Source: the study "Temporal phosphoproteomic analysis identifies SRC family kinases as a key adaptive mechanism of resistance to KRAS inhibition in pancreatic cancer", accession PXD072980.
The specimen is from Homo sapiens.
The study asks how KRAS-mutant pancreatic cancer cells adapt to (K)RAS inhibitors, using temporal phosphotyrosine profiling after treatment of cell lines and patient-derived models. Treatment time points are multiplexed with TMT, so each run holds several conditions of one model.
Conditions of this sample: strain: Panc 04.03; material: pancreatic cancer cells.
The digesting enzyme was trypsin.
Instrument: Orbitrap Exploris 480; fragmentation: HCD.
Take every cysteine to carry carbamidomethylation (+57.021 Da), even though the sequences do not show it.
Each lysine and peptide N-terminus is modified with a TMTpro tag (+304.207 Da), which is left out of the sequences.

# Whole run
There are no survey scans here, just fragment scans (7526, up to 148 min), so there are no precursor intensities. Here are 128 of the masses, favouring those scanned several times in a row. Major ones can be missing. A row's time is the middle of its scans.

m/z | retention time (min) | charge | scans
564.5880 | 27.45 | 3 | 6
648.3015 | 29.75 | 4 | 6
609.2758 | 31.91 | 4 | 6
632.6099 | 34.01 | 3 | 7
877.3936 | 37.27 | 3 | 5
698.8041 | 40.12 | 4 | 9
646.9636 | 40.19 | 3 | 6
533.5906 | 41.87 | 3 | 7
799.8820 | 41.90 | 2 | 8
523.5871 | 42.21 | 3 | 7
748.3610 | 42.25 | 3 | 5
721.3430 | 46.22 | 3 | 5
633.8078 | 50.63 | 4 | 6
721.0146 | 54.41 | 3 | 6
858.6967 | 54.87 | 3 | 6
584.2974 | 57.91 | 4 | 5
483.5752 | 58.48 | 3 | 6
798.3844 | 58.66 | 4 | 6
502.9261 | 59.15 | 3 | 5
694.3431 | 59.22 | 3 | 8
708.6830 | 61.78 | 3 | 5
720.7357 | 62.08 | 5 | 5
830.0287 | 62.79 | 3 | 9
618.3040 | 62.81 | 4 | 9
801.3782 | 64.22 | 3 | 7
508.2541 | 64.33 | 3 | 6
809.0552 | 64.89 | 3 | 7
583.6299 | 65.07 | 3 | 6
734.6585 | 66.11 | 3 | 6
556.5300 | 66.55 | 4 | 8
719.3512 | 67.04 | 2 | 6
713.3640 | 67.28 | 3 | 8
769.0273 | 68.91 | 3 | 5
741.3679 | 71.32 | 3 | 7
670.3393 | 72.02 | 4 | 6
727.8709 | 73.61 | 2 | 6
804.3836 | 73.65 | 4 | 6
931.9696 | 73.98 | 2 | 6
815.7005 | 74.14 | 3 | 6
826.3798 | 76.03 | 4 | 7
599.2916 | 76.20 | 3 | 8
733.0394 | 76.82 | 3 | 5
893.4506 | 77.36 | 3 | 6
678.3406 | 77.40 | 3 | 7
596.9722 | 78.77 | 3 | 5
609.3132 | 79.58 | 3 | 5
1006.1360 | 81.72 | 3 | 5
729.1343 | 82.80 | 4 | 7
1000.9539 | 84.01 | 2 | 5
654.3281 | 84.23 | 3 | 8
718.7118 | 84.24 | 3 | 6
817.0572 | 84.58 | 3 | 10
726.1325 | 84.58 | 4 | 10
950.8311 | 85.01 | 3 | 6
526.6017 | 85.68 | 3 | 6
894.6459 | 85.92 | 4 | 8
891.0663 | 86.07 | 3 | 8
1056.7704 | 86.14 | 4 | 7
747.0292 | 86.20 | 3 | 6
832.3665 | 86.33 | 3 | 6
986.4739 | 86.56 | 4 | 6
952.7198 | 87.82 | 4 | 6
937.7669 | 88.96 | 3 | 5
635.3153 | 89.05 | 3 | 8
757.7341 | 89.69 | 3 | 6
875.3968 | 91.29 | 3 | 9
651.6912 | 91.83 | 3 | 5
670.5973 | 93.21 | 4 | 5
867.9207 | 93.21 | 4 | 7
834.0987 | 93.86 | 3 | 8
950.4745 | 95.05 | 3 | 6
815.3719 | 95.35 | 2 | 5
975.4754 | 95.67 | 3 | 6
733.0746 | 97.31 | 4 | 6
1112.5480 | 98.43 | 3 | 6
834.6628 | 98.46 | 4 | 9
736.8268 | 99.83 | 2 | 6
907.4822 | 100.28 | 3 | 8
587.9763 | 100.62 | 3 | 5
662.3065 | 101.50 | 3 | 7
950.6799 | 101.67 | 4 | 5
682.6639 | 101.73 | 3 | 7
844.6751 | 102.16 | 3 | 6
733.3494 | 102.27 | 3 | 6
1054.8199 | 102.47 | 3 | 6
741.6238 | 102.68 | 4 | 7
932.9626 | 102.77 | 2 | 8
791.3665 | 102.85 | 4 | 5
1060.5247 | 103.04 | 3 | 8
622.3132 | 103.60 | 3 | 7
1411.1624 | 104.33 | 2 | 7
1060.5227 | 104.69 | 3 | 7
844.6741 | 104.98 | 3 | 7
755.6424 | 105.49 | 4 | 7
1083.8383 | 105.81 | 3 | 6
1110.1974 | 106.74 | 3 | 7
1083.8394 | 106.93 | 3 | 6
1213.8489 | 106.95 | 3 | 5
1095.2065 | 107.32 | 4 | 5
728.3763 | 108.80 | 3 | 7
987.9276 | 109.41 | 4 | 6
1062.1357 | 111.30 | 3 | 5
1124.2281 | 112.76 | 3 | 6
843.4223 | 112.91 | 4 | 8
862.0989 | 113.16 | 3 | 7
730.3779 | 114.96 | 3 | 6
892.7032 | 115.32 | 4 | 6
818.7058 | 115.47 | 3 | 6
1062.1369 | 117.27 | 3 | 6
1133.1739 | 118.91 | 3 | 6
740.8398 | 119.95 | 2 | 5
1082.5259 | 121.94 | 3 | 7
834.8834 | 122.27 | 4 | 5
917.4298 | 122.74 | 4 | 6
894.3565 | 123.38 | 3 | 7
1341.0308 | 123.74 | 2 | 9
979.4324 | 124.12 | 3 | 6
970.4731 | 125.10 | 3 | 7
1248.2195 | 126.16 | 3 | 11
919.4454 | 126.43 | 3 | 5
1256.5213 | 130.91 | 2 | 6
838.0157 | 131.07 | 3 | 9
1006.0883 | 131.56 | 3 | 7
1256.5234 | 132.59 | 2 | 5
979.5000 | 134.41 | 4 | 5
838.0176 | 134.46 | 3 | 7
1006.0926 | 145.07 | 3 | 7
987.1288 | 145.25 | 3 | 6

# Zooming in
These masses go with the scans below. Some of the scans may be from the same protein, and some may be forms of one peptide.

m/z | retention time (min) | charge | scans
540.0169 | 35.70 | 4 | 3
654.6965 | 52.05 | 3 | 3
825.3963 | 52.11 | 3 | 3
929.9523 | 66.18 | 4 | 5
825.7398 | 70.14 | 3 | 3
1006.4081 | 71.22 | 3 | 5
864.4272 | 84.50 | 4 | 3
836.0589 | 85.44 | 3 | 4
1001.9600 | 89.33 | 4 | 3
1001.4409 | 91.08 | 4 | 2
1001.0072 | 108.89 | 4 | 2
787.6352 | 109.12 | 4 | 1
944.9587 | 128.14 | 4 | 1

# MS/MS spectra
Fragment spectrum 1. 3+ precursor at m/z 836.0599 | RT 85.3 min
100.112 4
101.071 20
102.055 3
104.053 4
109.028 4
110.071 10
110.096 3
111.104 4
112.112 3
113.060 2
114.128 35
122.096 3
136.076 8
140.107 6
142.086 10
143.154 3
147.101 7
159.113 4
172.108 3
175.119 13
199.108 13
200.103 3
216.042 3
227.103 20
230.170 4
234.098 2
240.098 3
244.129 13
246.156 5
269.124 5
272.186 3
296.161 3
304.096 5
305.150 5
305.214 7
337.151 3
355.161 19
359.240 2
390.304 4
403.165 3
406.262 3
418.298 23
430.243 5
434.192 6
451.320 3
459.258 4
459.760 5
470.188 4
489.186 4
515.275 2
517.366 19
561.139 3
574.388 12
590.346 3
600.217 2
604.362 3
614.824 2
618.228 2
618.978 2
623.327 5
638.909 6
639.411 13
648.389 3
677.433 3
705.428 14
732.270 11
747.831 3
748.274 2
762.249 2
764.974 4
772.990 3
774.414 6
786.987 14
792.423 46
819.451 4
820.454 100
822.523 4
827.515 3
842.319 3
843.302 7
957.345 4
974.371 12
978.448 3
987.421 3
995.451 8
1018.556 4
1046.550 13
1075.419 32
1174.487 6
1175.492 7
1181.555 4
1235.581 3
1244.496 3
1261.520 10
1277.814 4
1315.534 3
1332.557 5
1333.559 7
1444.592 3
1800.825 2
Interpreted peaks:
175.119: y1
246.156: y2
489.186: y3
618.228: y4
732.270: y5
974.371: y7
1075.419: y8
1174.487: y9
1261.520: y10
1332.557: y11
418.298: b1
517.366: b2
574.388: b3
705.428: b4
820.454: b5
1046.550: b7
600.217: y4-H2O
842.319: y6-H2O
843.302: y6-NH3
957.345: y7-NH3
1244.496: y10-NH3
1315.534: y11-NH3
390.304: a1
677.433: a4
1018.556: a7
172.108: int QA-CO
199.108: int PE-CO
200.103: int QA
227.103: int PE
304.096: int GMD
337.151: int PEQ-H2O
355.161: int PEQ
403.165: int VGMD
470.188: int DPEQ
101.071: imm Q
102.055: imm E
104.053: imm M
136.076: imm Y
216.042: imm Y(ph)
305.214: cleaved tag
1175.492: y9 M+1
1333.559: y11 M+1
Ranked matches:
1. LVGMDPEQASVTNQNEY[Phospho]AR [confident, 99%]
Protein: Palmitoyltransferase ZDHHC20 (ZDHHC20, Q5W0Z9)

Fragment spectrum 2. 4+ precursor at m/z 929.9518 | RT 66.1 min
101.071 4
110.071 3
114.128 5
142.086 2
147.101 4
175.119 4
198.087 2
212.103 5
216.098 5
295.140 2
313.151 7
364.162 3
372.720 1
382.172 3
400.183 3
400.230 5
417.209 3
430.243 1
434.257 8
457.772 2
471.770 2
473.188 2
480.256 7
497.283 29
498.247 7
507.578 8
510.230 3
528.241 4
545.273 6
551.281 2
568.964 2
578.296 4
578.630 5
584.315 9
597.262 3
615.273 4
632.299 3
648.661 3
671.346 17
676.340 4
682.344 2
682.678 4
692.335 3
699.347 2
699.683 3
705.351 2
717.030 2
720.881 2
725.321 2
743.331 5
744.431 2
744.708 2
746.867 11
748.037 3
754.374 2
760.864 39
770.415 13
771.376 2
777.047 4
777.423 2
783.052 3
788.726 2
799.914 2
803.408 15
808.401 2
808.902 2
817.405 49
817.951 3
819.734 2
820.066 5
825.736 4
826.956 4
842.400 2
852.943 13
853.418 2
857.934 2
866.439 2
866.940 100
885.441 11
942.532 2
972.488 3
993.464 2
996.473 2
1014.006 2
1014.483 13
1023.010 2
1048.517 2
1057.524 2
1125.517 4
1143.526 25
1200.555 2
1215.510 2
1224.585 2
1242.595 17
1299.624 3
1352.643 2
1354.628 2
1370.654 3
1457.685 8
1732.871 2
Interpreted peaks:
175.119: y1
400.230: y3
497.283: y4
584.315: y5
671.346: y6
770.415: y7
885.441: y8
1014.483: y9
1143.526: y10
1242.595: y11
1370.654: y12
1457.685: y13
434.257: b1
744.431: b4
372.720: b4²⁺
942.532: b6
471.770: b6²⁺
692.335: b9²⁺
760.864: b10²⁺
507.578: b10³⁺
817.405: b11²⁺
545.273: b11³⁺
1732.871: b12
866.940: b12²⁺
578.296: b12³⁺
972.488: b14²⁺
648.661: b14³⁺
1023.010: b15²⁺
682.344: b15³⁺
783.052: b18³⁺
825.736: b19³⁺
480.256: y4-NH3
996.473: y9-H2O
1125.517: y10-H2O
1224.585: y11-H2O
1352.643: y12-H2O
808.401: b11-H2O²⁺
857.934: b12-H2O²⁺
1014.006: b15-H2O²⁺
1057.524: b16-H2O²⁺
198.087: int NT-H2O
212.103: int PN
216.098: int NT
295.140: int PNT-H2O
313.151: int PNT
400.183: int PNTS
473.188: int VEED
528.241: int PNTSQ
615.273: int PNTSQS
101.071: imm Q
110.071: imm H
578.630: b12³⁺ M+1
682.678: b15³⁺ M+1
808.902: b11-H2O²⁺ M+1
Ranked matches:
1. EPGRPTPTY[Phospho]HLVPNTSQSQVEEDVSSPPQR [confident, 98%]
Protein: Y+L amino acid transporter 2 (SLC7A6, Q92536)

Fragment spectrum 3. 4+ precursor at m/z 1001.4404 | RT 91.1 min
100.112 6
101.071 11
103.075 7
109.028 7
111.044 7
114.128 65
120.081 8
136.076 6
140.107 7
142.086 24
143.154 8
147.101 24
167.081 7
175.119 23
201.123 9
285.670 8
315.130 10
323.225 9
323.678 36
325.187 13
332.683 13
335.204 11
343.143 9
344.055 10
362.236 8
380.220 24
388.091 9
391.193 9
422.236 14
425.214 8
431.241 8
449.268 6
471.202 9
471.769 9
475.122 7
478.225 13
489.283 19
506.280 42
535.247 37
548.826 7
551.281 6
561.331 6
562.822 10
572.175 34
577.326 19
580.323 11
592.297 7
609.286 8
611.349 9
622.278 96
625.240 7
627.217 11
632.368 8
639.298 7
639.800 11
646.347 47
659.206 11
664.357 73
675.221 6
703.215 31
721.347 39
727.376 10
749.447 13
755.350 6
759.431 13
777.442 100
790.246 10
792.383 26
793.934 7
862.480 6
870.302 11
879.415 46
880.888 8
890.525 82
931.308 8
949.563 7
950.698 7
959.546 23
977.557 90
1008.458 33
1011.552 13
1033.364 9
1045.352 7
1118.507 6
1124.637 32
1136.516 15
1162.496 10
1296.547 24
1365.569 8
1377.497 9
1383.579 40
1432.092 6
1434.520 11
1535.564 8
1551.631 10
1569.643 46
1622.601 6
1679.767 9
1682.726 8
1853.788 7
Interpreted peaks:
175.119: y1
391.193: y3
478.225: y4
535.247: y5
622.278: y6
721.347: y7
792.383: y8
879.415: y9
1008.458: y10
1136.516: y11
1296.547: y12
1383.579: y13
1569.643: y15
1682.726: y16
1853.788: y18
1162.496: y22²⁺
362.236: b1
449.268: b2
577.326: b3
664.357: b4
777.442: b5
890.525: b6
977.557: b7
1679.767: b13
1118.507: y11-H2O
1365.569: y13-H2O
1551.631: y15-H2O
646.347: b4-H2O
759.431: b5-H2O
959.546: b7-H2O
749.447: a5
949.563: a7
201.123: int SL
343.143: int PMN
388.091: int SGY[Phospho]
471.202: int PMNQ
475.122: int SSGY[Phospho]
572.175: int PSSGY[Phospho]
703.215: int PSSGY[Phospho]M
101.071: imm Q
136.076: imm Y
Ranked matches:
1. GSQSLLSPSSGY[Phospho]MPMNQGNLGESCQESAVSGSSER [doubtful, 35%]
2. GSQSLLSPS[Phospho]SGYMPMNQGNLGESCQESAVSGSSER [doubtful, 30%]
3. GSQSLLSPSS[Phospho]GYMPMNQGNLGESCQESAVSGSSER [doubtful, 30%]
Positional isomers that this scan does not fully resolve.
Protein: Receptor tyrosine-protein kinase erbB-3 (ERBB3, P21860)

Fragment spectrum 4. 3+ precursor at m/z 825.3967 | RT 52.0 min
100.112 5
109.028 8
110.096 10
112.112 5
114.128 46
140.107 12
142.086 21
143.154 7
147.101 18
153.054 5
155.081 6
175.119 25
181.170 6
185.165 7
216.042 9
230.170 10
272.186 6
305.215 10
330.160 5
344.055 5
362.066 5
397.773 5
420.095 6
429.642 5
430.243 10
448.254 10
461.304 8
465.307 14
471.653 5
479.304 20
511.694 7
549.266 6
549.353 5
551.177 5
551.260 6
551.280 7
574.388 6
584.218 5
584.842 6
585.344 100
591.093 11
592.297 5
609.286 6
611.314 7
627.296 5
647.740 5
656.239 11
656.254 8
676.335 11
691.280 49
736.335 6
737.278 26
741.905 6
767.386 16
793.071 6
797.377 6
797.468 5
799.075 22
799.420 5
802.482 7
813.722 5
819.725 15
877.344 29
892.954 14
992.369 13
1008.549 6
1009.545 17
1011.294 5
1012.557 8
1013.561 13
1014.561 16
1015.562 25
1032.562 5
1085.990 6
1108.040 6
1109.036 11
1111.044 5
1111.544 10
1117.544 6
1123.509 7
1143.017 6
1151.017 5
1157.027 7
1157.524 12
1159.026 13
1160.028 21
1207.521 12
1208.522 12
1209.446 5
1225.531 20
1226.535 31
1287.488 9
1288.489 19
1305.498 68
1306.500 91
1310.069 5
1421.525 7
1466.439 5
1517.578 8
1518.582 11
Interpreted peaks:
175.119: y1
691.280: y5
877.344: y7
992.369: y8
1305.498: y11
1517.578: y13
397.773: b2²⁺
479.304: b3²⁺
585.344: b5²⁺
741.905: b8²⁺
799.420: b9²⁺
1287.488: y11-H2O
819.725: p-NH3³⁺
216.042: imm Y(ph)
305.215: cleaved tag
1306.500: y11 M+1
1518.582: y13 M+1
Ranked matches:
1. GKYPDPSEDADSSY[Phospho]VR [fairly confident, 90%]
Protein: Sprouty-related, EVH1 domain-containing protein 2 (SPRED2, Q7Z698)

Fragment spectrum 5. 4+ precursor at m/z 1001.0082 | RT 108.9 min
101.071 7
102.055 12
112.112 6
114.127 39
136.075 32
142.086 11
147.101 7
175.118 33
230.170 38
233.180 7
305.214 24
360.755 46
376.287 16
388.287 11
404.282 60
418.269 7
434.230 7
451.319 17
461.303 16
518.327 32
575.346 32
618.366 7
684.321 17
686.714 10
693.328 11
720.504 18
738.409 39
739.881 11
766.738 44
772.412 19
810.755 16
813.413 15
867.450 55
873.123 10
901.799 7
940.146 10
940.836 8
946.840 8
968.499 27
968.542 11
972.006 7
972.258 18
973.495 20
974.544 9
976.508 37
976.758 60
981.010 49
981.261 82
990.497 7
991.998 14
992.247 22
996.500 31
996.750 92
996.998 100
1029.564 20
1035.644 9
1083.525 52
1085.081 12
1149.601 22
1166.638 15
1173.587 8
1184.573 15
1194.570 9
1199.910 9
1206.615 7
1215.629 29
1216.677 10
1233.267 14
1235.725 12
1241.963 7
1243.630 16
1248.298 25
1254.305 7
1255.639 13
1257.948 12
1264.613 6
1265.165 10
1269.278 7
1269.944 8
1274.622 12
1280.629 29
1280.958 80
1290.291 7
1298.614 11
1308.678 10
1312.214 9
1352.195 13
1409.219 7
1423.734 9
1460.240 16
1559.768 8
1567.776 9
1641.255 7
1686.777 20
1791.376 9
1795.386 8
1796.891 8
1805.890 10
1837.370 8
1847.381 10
Interpreted peaks:
175.118: y1
720.504: y3
360.755: y3²⁺
418.269: y4²⁺
1035.644: y6
518.327: y6²⁺
1235.725: y8
618.366: y8²⁺
739.881: y9²⁺
813.413: y10²⁺
1029.564: y11²⁺
686.714: y11³⁺
772.412: y13³⁺
1215.629: y14²⁺
810.755: y14³⁺
1265.165: y15²⁺
1308.678: y16²⁺
1352.195: y17²⁺
901.799: y17³⁺
1409.219: y18²⁺
973.495: y19³⁺
1567.776: y21²⁺
1199.910: y25³⁺
404.282: b1
461.303: b2
575.346: b3
738.409: b4
867.450: b5
968.499: b6
1083.525: b7
1184.573: b8
1298.614: b9
1686.777: b13
1641.255: b23²⁺
1085.081: y12-H2O²⁺
1149.601: y13-NH3²⁺
1206.615: y14-H2O²⁺
376.287: a1
976.508: p-H3PO4⁴⁺
996.500: p-H2O⁴⁺
996.750: p-NH3⁴⁺
101.071: imm Q
102.055: imm E
136.075: imm Y
305.214: cleaved tag
976.758: p-H3PO4⁴⁺ M+1
996.998: p-NH3⁴⁺ M+1
Ranked matches:
1. VGNYETDTNSSVDQEKFY[Phospho]AELSDLKR [confident, 99%]
Protein: EH domain-binding protein 1 (EHBP1, Q8NDI1)

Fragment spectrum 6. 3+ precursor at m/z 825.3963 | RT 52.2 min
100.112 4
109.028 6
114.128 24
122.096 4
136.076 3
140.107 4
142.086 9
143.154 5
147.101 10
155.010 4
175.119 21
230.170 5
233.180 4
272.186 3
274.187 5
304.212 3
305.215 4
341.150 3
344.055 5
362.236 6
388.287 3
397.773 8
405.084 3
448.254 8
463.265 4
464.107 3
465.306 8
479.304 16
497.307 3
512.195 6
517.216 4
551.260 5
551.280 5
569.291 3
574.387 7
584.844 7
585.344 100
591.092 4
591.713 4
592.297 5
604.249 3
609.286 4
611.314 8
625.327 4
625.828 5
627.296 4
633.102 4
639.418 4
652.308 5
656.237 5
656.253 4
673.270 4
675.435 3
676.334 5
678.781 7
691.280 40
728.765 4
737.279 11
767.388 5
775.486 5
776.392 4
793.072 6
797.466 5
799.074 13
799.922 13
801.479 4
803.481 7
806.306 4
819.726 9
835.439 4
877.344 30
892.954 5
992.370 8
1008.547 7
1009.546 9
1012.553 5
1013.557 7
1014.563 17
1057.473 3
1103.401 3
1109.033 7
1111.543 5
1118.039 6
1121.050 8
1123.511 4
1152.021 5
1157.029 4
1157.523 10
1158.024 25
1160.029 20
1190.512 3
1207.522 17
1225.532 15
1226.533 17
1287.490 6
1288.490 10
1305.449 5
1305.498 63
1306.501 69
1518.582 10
Same precursor as scan 4 and at about the same time. Recurring here: scan 4's b2²⁺, b3²⁺, b5²⁺, y1, y5, y7, y8 and y11.
Interpreted peaks:
175.119: y1
274.187: y2
517.216: y3
604.249: y4
691.280: y5
806.306: y6
877.344: y7
992.370: y8
1305.498: y11
362.236: b1
397.773: b2²⁺
479.304: b3²⁺
585.344: b5²⁺
673.270: y5-H2O
1103.401: y9-H2O
1287.490: y11-H2O
819.726: p-NH3³⁺
136.076: imm Y
305.215: cleaved tag
1288.490: y11-H2O M+1
1306.501: y11 M+1
Ranked matches:
1. GKYPDPSEDADSSY[Phospho]VR [confident, 99%]
Protein: Sprouty-related, EVH1 domain-containing protein 2 (SPRED2, Q7Z698)

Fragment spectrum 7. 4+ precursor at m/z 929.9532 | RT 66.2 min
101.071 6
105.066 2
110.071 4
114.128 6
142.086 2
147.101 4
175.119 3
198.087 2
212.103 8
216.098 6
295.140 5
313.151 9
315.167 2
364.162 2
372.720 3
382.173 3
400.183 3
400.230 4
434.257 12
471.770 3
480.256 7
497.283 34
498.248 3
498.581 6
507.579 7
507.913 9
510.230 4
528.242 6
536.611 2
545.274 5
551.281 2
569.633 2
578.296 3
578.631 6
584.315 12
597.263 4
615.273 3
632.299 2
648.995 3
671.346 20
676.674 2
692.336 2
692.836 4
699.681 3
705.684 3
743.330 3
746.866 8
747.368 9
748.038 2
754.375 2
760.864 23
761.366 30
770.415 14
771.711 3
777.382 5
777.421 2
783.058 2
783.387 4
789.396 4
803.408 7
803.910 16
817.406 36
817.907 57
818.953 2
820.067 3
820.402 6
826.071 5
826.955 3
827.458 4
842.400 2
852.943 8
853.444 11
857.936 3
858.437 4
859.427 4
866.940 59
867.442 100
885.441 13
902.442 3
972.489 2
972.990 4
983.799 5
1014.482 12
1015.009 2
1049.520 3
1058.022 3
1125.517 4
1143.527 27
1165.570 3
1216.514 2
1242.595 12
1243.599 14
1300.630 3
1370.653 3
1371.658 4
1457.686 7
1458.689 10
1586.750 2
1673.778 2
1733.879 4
Same precursor as scan 2 and at about the same time. The peaks in common include scan 2's y6, y7, y8, y9, y10, y11, y12 and y13.
Interpreted peaks:
175.119: y1
400.230: y3
497.283: y4
584.315: y5
671.346: y6
770.415: y7
885.441: y8
1014.482: y9
1143.527: y10
1242.595: y11
1370.653: y12
1457.686: y13
434.257: b1
372.720: b4²⁺
471.770: b6²⁺
692.336: b9²⁺
760.864: b10²⁺
507.579: b10³⁺
817.406: b11²⁺
545.274: b11³⁺
866.940: b12²⁺
578.296: b12³⁺
972.489: b14²⁺
783.058: b18³⁺
480.256: y4-NH3
1125.517: y10-H2O
857.936: b12-H2O²⁺
1058.022: b16-NH3²⁺
1165.570: b18-NH3²⁺
198.087: int NT-H2O
212.103: int PN
216.098: int NT
295.140: int PNT-H2O
313.151: int PNT
315.167: int SQV
400.183: int PNTS
528.242: int PNTSQ
615.273: int PNTSQS
101.071: imm Q
110.071: imm H
507.913: b10³⁺ M+1
578.631: b12³⁺ M+1
692.836: b9²⁺ M+1
761.366: b10²⁺ M+1
783.387: b18³⁺ M+1
817.907: b11²⁺ M+1
858.437: b12-H2O²⁺ M+1
867.442: b12²⁺ M+1
972.990: b14²⁺ M+1
1243.599: y11 M+1
1371.658: y12 M+1
1458.689: y13 M+1
Ranked matches:
1. EPGRPTPTY[Phospho]HLVPNTSQSQVEEDVSSPPQR [confident, 99%]
Protein: Y+L amino acid transporter 2 (SLC7A6, Q92536)

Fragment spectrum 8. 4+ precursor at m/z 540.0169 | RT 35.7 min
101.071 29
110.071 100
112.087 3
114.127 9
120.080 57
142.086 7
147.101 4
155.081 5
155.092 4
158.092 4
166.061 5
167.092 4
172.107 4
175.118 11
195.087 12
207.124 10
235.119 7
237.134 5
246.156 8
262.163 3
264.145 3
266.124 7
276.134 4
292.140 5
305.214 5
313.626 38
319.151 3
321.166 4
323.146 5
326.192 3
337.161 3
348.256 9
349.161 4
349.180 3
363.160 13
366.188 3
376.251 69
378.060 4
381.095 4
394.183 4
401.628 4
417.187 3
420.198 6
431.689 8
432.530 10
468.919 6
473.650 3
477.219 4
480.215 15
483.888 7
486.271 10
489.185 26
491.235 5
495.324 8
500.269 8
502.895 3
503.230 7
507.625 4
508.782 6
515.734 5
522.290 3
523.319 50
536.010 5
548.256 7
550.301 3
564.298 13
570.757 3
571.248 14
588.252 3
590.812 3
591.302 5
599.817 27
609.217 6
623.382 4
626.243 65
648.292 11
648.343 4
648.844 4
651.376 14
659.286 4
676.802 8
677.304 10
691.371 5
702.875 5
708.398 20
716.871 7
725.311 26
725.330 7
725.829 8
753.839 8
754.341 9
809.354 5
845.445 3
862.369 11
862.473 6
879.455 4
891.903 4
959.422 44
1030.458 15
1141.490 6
Interpreted peaks:
175.118: y1
246.156: y2
489.185: y3
626.243: y4
313.626: y4²⁺
725.311: y5
363.160: y5²⁺
862.369: y6
431.689: y6²⁺
959.422: y7
480.215: y7²⁺
1030.458: y8
515.734: y8²⁺
648.292: y10²⁺
432.530: y10³⁺
676.802: y11²⁺
725.330: y12²⁺
483.888: y12³⁺
753.839: y13²⁺
502.895: y13³⁺
376.251: b1
523.319: b2
651.376: b3
708.398: b4
862.473: b6
500.269: b7²⁺
564.298: b8²⁺
599.817: b9²⁺
648.343: b10²⁺
716.871: b11²⁺
158.092: y1-NH3
609.217: y4-NH3
1141.490: y9-NH3
571.248: y9-NH3²⁺
809.354: y14-NH3²⁺
691.371: b4-NH3
845.445: b6-NH3
590.812: b9-H2O²⁺
591.302: b9-NH3²⁺
348.256: a1
495.324: a2
623.382: a3
155.081: int GP
167.092: int GH-CO
195.087: int GH
207.124: int PH-CO
235.119: int PH
237.134: int HV
266.124: int HQ
276.134: int FQ
292.140: int PGH
323.146: int GHQ
337.161: int HQA
349.161: int GPGH
381.095: int HY[Phospho]
394.183: int GHQA
420.198: int PGHQ
491.235: int PGHQA
101.071: imm Q
110.071: imm H
112.087: imm R-NH3
120.080: imm F
305.214: cleaved tag
648.844: b10²⁺ M+1
677.304: y11²⁺ M+1
725.829: y12²⁺ M+1
754.341: y13²⁺ M+1
Ranked matches:
1. AFQGPGHQAPHVHY[Phospho]AR [confident, 99%]
Protein: Receptor tyrosine-protein kinase erbB-3 (ERBB3, P21860)

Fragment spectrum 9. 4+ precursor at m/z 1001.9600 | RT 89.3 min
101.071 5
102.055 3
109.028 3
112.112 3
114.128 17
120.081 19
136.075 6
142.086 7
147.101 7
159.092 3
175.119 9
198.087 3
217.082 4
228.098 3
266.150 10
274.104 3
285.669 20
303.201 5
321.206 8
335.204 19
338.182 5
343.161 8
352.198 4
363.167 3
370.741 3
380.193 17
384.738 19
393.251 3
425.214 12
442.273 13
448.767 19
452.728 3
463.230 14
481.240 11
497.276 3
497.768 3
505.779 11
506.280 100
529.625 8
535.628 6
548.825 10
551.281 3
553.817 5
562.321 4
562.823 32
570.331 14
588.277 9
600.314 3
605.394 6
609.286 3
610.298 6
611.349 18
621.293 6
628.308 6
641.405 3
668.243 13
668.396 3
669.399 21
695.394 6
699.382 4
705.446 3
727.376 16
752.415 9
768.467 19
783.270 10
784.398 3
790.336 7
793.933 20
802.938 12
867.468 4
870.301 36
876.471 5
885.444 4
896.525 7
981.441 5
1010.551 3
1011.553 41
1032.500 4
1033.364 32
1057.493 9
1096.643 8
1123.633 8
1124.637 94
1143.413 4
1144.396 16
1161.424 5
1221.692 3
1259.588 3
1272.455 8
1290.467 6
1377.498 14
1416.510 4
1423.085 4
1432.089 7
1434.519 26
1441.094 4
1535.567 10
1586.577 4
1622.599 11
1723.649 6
Interpreted peaks:
175.119: y1
338.182: y2
425.214: y3
668.243: y4
783.270: y5
870.301: y6
1033.364: y7
1161.424: y8
1290.467: y9
1377.498: y10
1434.519: y11
1535.567: y12
1622.599: y13
1723.649: y14
1441.094: y26²⁺
442.273: b1
570.331: b2
285.669: b2²⁺
669.399: b3
335.204: b3²⁺
768.467: b4
384.738: b4²⁺
896.525: b5
448.767: b5²⁺
1011.553: b6
506.280: b6²⁺
1124.637: b7
562.823: b7²⁺
1221.692: b8
611.349: b8²⁺
695.394: b10²⁺
752.415: b11²⁺
802.938: b12²⁺
876.471: b13²⁺
1143.413: y8-H2O
1144.396: y8-NH3
1272.455: y9-H2O
1416.510: y11-H2O
1432.089: y26-H2O²⁺
497.276: b6-H2O²⁺
497.768: b6-NH3²⁺
553.817: b7-H2O²⁺
793.933: b12-H2O²⁺
867.468: b13-H2O²⁺
641.405: a3
1096.643: a7
217.082: int DT
266.150: int PPA
274.104: int TGD
343.161: int VQD
363.167: int NTF
380.193: int PPAN
481.240: int PPANT
628.308: int PPANTF
101.071: imm Q
102.055: imm E
120.081: imm F
136.075: imm Y
Ranked matches:
1. HQVVQDLPPANTFVGTGDTTSTGSEQYSDY[Phospho]SYR [fairly confident, 95%]
Protein: Protocadherin-1 (PCDH1, Q08174)

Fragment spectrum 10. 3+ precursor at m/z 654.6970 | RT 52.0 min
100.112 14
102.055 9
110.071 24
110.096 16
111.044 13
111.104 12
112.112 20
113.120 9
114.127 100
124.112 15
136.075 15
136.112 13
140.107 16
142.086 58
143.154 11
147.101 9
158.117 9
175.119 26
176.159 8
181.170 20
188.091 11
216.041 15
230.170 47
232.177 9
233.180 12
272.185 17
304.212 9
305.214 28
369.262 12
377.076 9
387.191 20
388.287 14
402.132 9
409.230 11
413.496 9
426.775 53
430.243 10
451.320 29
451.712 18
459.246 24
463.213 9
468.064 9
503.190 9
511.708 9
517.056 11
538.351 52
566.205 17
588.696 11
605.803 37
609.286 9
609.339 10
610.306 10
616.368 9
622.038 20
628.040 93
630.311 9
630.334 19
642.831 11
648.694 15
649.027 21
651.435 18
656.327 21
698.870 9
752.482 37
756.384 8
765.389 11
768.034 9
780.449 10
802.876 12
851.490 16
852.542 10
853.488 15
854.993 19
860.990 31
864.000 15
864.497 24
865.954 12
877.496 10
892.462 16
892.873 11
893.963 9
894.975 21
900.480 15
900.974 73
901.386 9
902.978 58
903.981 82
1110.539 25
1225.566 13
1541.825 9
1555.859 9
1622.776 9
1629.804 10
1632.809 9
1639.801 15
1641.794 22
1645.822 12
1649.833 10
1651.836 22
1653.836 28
Interpreted peaks:
451.320: y1
538.351: y2
651.435: y3
752.482: y4
1110.539: y6
1225.566: y7
369.262: b1²⁺
852.542: b2
426.775: b2²⁺
605.803: b4²⁺
656.327: b5²⁺
756.384: b7²⁺
622.038: p-H3PO4³⁺
648.694: p-H2O³⁺
649.027: p-NH3³⁺
136.075: imm Y
216.041: imm Y(ph)
305.214: cleaved tag
Ranked matches:
1. KDY[Phospho]DTLSK [confident, 99%]
Protein: BAR/IMD domain-containing adapter protein 2-like 1 (BAIAP2L1, Q9UHR4)

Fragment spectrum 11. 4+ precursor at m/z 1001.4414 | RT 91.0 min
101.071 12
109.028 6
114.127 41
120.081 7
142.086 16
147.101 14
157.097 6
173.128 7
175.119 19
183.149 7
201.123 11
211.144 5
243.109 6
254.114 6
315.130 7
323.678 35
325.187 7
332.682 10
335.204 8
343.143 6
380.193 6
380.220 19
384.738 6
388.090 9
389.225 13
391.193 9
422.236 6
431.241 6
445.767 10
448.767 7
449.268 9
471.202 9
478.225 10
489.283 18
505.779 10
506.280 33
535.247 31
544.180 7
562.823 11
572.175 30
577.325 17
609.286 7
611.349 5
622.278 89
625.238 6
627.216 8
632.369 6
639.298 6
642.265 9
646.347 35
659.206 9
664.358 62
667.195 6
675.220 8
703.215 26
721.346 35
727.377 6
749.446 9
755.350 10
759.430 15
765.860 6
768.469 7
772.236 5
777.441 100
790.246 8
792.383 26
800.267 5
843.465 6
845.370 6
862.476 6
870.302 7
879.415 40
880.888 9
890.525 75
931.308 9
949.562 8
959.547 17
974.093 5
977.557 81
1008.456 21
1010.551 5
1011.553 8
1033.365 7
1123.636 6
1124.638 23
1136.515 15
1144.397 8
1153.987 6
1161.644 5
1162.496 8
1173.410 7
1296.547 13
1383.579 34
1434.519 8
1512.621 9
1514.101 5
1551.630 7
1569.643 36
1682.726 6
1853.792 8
Interpreted peaks:
175.119: y1
391.193: y3
478.225: y4
535.247: y5
622.278: y6
721.346: y7
792.383: y8
879.415: y9
1008.456: y10
1136.515: y11
1296.547: y12
1383.579: y13
1512.621: y14
1569.643: y15
1682.726: y16
1853.792: y18
1162.496: y22²⁺
449.268: b2
577.325: b3
664.358: b4
777.441: b5
890.525: b6
977.557: b7
1161.644: b9
1551.630: y15-H2O
1153.987: y22-NH3²⁺
646.347: b4-H2O
759.430: b5-H2O
959.547: b7-H2O
749.446: a5
949.562: a7
173.128: int SL-CO
201.123: int SL
243.109: int NQ
343.143: int PMN
388.090: int SGY[Phospho]
471.202: int PMNQ
572.175: int PSSGY[Phospho]
642.265: int PMNQGN
703.215: int PSSGY[Phospho]M
101.071: imm Q
Ranked matches:
1. GSQSLLSPSSGY[Phospho]MPMNQGNLGESCQESAVSGSSER [tentative, 45%]
2. GSQSLLSPSS[Phospho]GYMPMNQGNLGESCQESAVSGSSER [tentative, 45%]
Positional isomers that this scan does not fully resolve.
Protein: Receptor tyrosine-protein kinase erbB-3 (ERBB3, P21860)

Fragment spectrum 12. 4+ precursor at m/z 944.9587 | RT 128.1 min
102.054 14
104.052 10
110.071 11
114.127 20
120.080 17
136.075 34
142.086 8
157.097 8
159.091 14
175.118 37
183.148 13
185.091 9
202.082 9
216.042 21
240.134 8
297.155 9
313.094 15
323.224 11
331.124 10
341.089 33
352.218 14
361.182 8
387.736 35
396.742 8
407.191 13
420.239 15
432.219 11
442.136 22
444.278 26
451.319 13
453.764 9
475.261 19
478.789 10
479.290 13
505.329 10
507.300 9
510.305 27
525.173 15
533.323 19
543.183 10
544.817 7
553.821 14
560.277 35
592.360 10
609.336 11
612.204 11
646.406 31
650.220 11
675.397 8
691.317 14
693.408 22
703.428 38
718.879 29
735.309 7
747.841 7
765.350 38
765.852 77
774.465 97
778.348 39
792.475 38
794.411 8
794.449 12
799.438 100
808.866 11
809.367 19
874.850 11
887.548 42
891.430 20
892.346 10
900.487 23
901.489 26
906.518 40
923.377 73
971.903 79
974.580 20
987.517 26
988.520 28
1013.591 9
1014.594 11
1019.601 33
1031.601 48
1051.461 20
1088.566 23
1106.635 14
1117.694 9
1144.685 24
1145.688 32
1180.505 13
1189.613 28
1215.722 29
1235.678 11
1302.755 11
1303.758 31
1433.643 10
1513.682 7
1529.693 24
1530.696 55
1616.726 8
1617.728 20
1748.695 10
Interpreted peaks:
175.118: y1
361.182: y3
432.219: y4
560.277: y6
691.317: y7
778.348: y8
891.430: y9
1051.461: y10
1180.505: y11
1748.695: y15
874.850: y15²⁺
923.377: y16²⁺
971.903: y17²⁺
505.329: b2
592.360: b3
693.408: b4
792.475: b5
906.518: b6
1019.601: b7
1106.635: b8
1235.678: b9
675.397: b4-H2O
774.465: b5-H2O
331.124: int SEN
407.191: int PPPD
650.220: int PPPDY[Phospho]
102.054: imm E
104.052: imm M
136.075: imm Y
216.042: imm Y(ph)
Ranked matches:
1. SISTVNLSENSSVVIPPPDY[Phospho]LECLSMGAAADR [confident, 99%]
Protein: BAR/IMD domain-containing adapter protein 2-like 1 (BAIAP2L1, Q9UHR4)

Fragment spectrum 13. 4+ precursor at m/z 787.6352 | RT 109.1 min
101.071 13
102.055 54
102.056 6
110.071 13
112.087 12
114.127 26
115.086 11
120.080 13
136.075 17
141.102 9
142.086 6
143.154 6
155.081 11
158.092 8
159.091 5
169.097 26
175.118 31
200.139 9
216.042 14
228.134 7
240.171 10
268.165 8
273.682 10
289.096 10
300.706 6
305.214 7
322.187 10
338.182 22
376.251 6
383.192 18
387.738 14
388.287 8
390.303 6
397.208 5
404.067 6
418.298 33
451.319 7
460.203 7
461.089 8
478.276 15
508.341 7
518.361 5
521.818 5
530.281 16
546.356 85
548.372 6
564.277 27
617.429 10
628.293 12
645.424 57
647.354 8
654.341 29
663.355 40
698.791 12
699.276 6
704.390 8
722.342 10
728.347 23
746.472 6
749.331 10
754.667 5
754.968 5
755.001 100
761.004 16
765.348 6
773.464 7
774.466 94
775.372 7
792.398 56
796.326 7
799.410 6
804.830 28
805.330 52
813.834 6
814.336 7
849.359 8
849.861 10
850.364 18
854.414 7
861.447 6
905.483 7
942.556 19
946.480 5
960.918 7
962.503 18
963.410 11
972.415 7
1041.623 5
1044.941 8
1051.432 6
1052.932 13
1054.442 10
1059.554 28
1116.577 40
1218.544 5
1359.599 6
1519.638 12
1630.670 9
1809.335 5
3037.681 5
Interpreted peaks:
175.118: y1
322.187: y2
478.276: y4
663.355: y6
792.398: y7
905.483: y8
962.503: y9
1059.554: y10
530.281: y10²⁺
1116.577: y11
1359.599: y12
1519.638: y13
418.298: b1
546.356: b2
645.424: b3
774.466: b4
942.556: b6
1041.623: b7
158.092: y1-NH3
775.372: y7-NH3
1630.670: y14-NH3
1044.941: y19-H2O²⁺
390.303: a1
518.361: a2
617.429: a3
746.472: a4
141.102: int PA-CO
155.081: int GP
169.097: int PA
200.139: int QV-CO
228.134: int QV
268.165: int PAV
289.096: int QC
383.192: int PAVD
397.208: int VEPA
404.067: int CY[Phospho]
461.089: int CY[Phospho]G
101.071: imm Q
102.055: imm E
112.087: imm R-NH3
120.080: imm F
136.075: imm Y
216.042: imm Y(ph)
305.214: cleaved tag
Ranked matches:
1. LQVEPAVDTSGVQCY[Phospho]GPGIEGQGVFR [confident, 99%]
Protein: Filamin-A (FLNA, P21333)

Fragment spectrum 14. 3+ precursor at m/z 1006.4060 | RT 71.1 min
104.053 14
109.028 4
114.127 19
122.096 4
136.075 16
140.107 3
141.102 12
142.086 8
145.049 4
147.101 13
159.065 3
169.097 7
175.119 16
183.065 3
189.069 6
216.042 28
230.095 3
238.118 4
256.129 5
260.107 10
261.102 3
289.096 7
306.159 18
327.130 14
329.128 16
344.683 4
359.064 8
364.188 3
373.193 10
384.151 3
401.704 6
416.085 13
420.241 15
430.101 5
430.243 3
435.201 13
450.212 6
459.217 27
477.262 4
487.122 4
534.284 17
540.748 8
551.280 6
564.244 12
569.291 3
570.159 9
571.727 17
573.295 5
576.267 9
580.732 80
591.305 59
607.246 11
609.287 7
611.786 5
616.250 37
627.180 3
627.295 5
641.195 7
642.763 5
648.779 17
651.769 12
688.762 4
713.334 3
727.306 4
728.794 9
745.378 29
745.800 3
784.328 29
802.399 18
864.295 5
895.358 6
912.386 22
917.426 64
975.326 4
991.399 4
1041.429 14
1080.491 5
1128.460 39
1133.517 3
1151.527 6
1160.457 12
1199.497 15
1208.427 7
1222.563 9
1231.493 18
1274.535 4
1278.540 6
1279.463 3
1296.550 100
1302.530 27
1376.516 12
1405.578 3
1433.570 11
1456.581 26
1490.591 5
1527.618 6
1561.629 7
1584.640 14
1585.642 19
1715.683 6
Interpreted peaks:
175.119: y1
306.159: y2
435.201: y3
564.244: y4
727.306: y5
784.328: y6
912.386: y7
1041.429: y8
1128.460: y9
1199.497: y10
1296.550: y11
648.779: y11²⁺
1456.581: y12
728.794: y12²⁺
1527.618: y13
1584.640: y14
1715.683: y15
420.241: b1
477.262: b2
534.284: b3
591.305: b4
745.378: b6
802.399: b7
917.426: b8
1160.457: b9
1231.493: b10
1302.530: b11
1433.570: b12
1490.591: b13
1561.629: b14
384.151: y6-NH3²⁺
895.358: y7-NH3
1278.540: y11-H2O
573.295: b4-H2O
1274.535: a11
1405.578: a12
141.102: int PA-CO
169.097: int PA
189.069: int MG
238.118: int PAS-H2O
256.129: int PAS
260.107: int AMG
289.096: int GAC
327.130: int PGGD
329.128: int ACP
359.064: int DY[Phospho]
416.085: int GDY[Phospho]
430.101: int DY[Phospho]A
487.122: int GDY[Phospho]A
570.159: int PGGDY[Phospho]
641.195: int PGGDY[Phospho]A
104.053: imm M
136.075: imm Y
216.042: imm Y(ph)
1585.642: y14 M+1
Ranked matches:
1. DGGGPGGDY[Phospho]AAMGACPASEQGYEEMR [confident, 99%]
Protein: Receptor tyrosine-protein kinase erbB-3 (ERBB3, P21860)

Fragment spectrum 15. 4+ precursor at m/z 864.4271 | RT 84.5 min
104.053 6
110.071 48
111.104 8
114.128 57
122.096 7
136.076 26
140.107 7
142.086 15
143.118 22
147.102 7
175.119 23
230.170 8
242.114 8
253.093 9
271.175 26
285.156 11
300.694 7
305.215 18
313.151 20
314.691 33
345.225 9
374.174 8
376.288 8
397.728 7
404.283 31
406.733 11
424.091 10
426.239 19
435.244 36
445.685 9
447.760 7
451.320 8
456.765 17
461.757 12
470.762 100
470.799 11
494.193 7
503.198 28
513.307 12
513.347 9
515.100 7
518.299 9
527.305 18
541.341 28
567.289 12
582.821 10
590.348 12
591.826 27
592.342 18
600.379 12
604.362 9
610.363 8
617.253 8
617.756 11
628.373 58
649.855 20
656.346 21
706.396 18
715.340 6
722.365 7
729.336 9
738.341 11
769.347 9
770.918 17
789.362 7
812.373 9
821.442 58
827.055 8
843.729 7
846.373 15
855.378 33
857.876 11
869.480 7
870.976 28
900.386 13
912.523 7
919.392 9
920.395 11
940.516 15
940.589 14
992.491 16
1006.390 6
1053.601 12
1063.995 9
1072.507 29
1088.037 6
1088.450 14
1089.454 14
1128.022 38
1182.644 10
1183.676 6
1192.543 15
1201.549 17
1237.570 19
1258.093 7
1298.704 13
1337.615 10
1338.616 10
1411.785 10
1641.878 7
Interpreted peaks:
175.119: y1
345.225: y3
940.589: y5
470.799: y5²⁺
1183.676: y7
592.342: y7²⁺
1298.704: y8
649.855: y8²⁺
1411.785: y9
706.396: y9²⁺
770.918: y10²⁺
1641.878: y11
821.442: y11²⁺
870.976: y12²⁺
992.491: y13²⁺
1072.507: y14²⁺
715.340: y14³⁺
1201.549: y16²⁺
1258.093: y17²⁺
404.283: b1
541.341: b2
271.175: b2²⁺
628.373: b3
314.691: b3²⁺
406.733: b5²⁺
869.480: b6
435.244: b6²⁺
940.516: b7
470.762: b7²⁺
1053.601: b8
527.305: b8²⁺
1182.644: b9
591.826: b9²⁺
656.346: b10²⁺
857.876: b12²⁺
1063.995: y14-NH3²⁺
1128.022: y15-H2O²⁺
1192.543: y16-H2O²⁺
610.363: b3-H2O
397.728: b5-H2O²⁺
426.239: b6-H2O²⁺
461.757: b7-H2O²⁺
518.299: b8-H2O²⁺
582.821: b9-H2O²⁺
376.288: a1
513.347: a2
600.379: a3
912.523: a7
242.114: int PSG
313.151: int PSGA
110.071: imm H
136.076: imm Y
305.215: cleaved tag
Ranked matches:
1. VHSPSGALEECY[Phospho]VTEIDQDKYAVR [confident, 99%]
Protein: Filamin-A (FLNA, P21333)

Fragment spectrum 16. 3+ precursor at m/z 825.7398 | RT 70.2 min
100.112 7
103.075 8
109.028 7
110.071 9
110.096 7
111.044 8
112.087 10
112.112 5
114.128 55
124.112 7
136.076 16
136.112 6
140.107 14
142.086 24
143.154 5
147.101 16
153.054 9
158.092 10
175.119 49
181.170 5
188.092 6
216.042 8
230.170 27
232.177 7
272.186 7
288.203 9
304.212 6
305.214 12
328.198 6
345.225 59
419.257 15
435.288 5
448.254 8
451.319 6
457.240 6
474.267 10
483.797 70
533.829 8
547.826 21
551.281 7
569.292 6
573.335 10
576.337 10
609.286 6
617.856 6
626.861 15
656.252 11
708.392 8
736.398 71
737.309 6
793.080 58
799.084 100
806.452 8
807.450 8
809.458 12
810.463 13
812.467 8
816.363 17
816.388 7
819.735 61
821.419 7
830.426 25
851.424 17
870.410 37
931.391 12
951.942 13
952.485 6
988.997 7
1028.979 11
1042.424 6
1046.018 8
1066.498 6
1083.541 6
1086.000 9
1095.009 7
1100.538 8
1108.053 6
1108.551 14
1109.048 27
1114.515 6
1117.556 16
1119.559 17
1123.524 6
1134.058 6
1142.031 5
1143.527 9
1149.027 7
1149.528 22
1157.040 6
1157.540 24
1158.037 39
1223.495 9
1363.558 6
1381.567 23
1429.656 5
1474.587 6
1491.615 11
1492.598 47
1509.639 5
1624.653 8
Interpreted peaks:
175.119: y1
288.203: y2
345.225: y3
474.267: y4
573.335: y5
816.363: y6
931.391: y7
1223.495: y9
1381.567: y11
1624.653: y13
1028.979: y14²⁺
419.257: b1
483.797: b3²⁺
547.826: b4²⁺
576.337: b5²⁺
626.861: b6²⁺
708.392: b7²⁺
830.426: b9²⁺
951.942: b10²⁺
158.092: y1-NH3
328.198: y3-NH3
457.240: y4-NH3
1042.424: y8-H2O
1363.558: y11-H2O
1491.615: y12-H2O
1492.598: y12-NH3
617.856: b6-H2O²⁺
821.419: b9-H2O²⁺
1086.000: b13-NH3²⁺
793.080: p-H3PO4³⁺
819.735: p-H2O³⁺
112.087: imm R-NH3
136.076: imm Y
216.042: imm Y(ph)
305.214: cleaved tag
Ranked matches:
1. NKDQGTYEDY[Phospho]VEGLR [leaning, 80%]
2. NKDQGTY[Phospho]EDYVEGLR [doubtful, 15%]
Positional isomers that this scan does not fully resolve.
Protein: Myosin light polypeptide 6 (MYL6, P60660)

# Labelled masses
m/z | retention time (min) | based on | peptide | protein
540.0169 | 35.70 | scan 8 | AFQGPGHQAPHVHY[Phospho]AR | ERBB3
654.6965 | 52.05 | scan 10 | KDY[Phospho]DTLSK | BAIAP2L1
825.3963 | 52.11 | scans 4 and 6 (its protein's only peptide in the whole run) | GKYPDPSEDADSSY[Phospho]VR | SPRED2 (rests on one peptide)
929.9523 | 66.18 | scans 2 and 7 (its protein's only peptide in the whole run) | EPGRPTPTY[Phospho]HLVPNTSQSQVEEDVSSPPQR | SLC7A6 (rests on one peptide)
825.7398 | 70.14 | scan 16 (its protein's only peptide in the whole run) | NKDQGTYEDY[Phospho]VEGLR (site uncertain) | MYL6 (rests on one peptide)
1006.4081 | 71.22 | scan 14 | DGGGPGGDY[Phospho]AAMGACPASEQGYEEMR | ERBB3
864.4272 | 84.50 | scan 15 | VHSPSGALEECY[Phospho]VTEIDQDKYAVR | FLNA
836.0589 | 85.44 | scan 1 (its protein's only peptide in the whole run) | LVGMDPEQASVTNQNEY[Phospho]AR | ZDHHC20 (rests on one peptide)
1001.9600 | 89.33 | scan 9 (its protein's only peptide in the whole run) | HQVVQDLPPANTFVGTGDTTSTGSEQYSDY[Phospho]SYR | PCDH1 (rests on one peptide)
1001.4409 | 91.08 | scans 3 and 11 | GSQSLLSPSSGY[Phospho]MPMNQGNLGESCQESAVSGSSER (site uncertain) | ERBB3
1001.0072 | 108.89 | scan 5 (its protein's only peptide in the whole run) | VGNYETDTNSSVDQEKFY[Phospho]AELSDLKR | EHBP1 (rests on one peptide)
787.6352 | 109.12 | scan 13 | LQVEPAVDTSGVQCY[Phospho]GPGIEGQGVFR | FLNA
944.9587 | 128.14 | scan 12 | SISTVNLSENSSVVIPPPDY[Phospho]LECLSMGAAADR | BAIAP2L1

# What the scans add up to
- Scans 3, 8, 11 and 14: 3 peptides of Receptor tyrosine-protein kinase erbB-3 (ERBB3, P21860). These scans cover residues 1043-1077 and 1268-1309 of its 1342 residues.
- Scans 10 and 12: 2 peptides of BAR/IMD domain-containing adapter protein 2-like 1 (BAIAP2L1, Q9UHR4). These scans cover residues 272-279 and 420-451 of its 511 residues.
- Scans 13 and 15: 2 peptides of Filamin-A (FLNA, P21333). These scans cover residues 1247-1272 and 2368-2391 of its 2647 residues.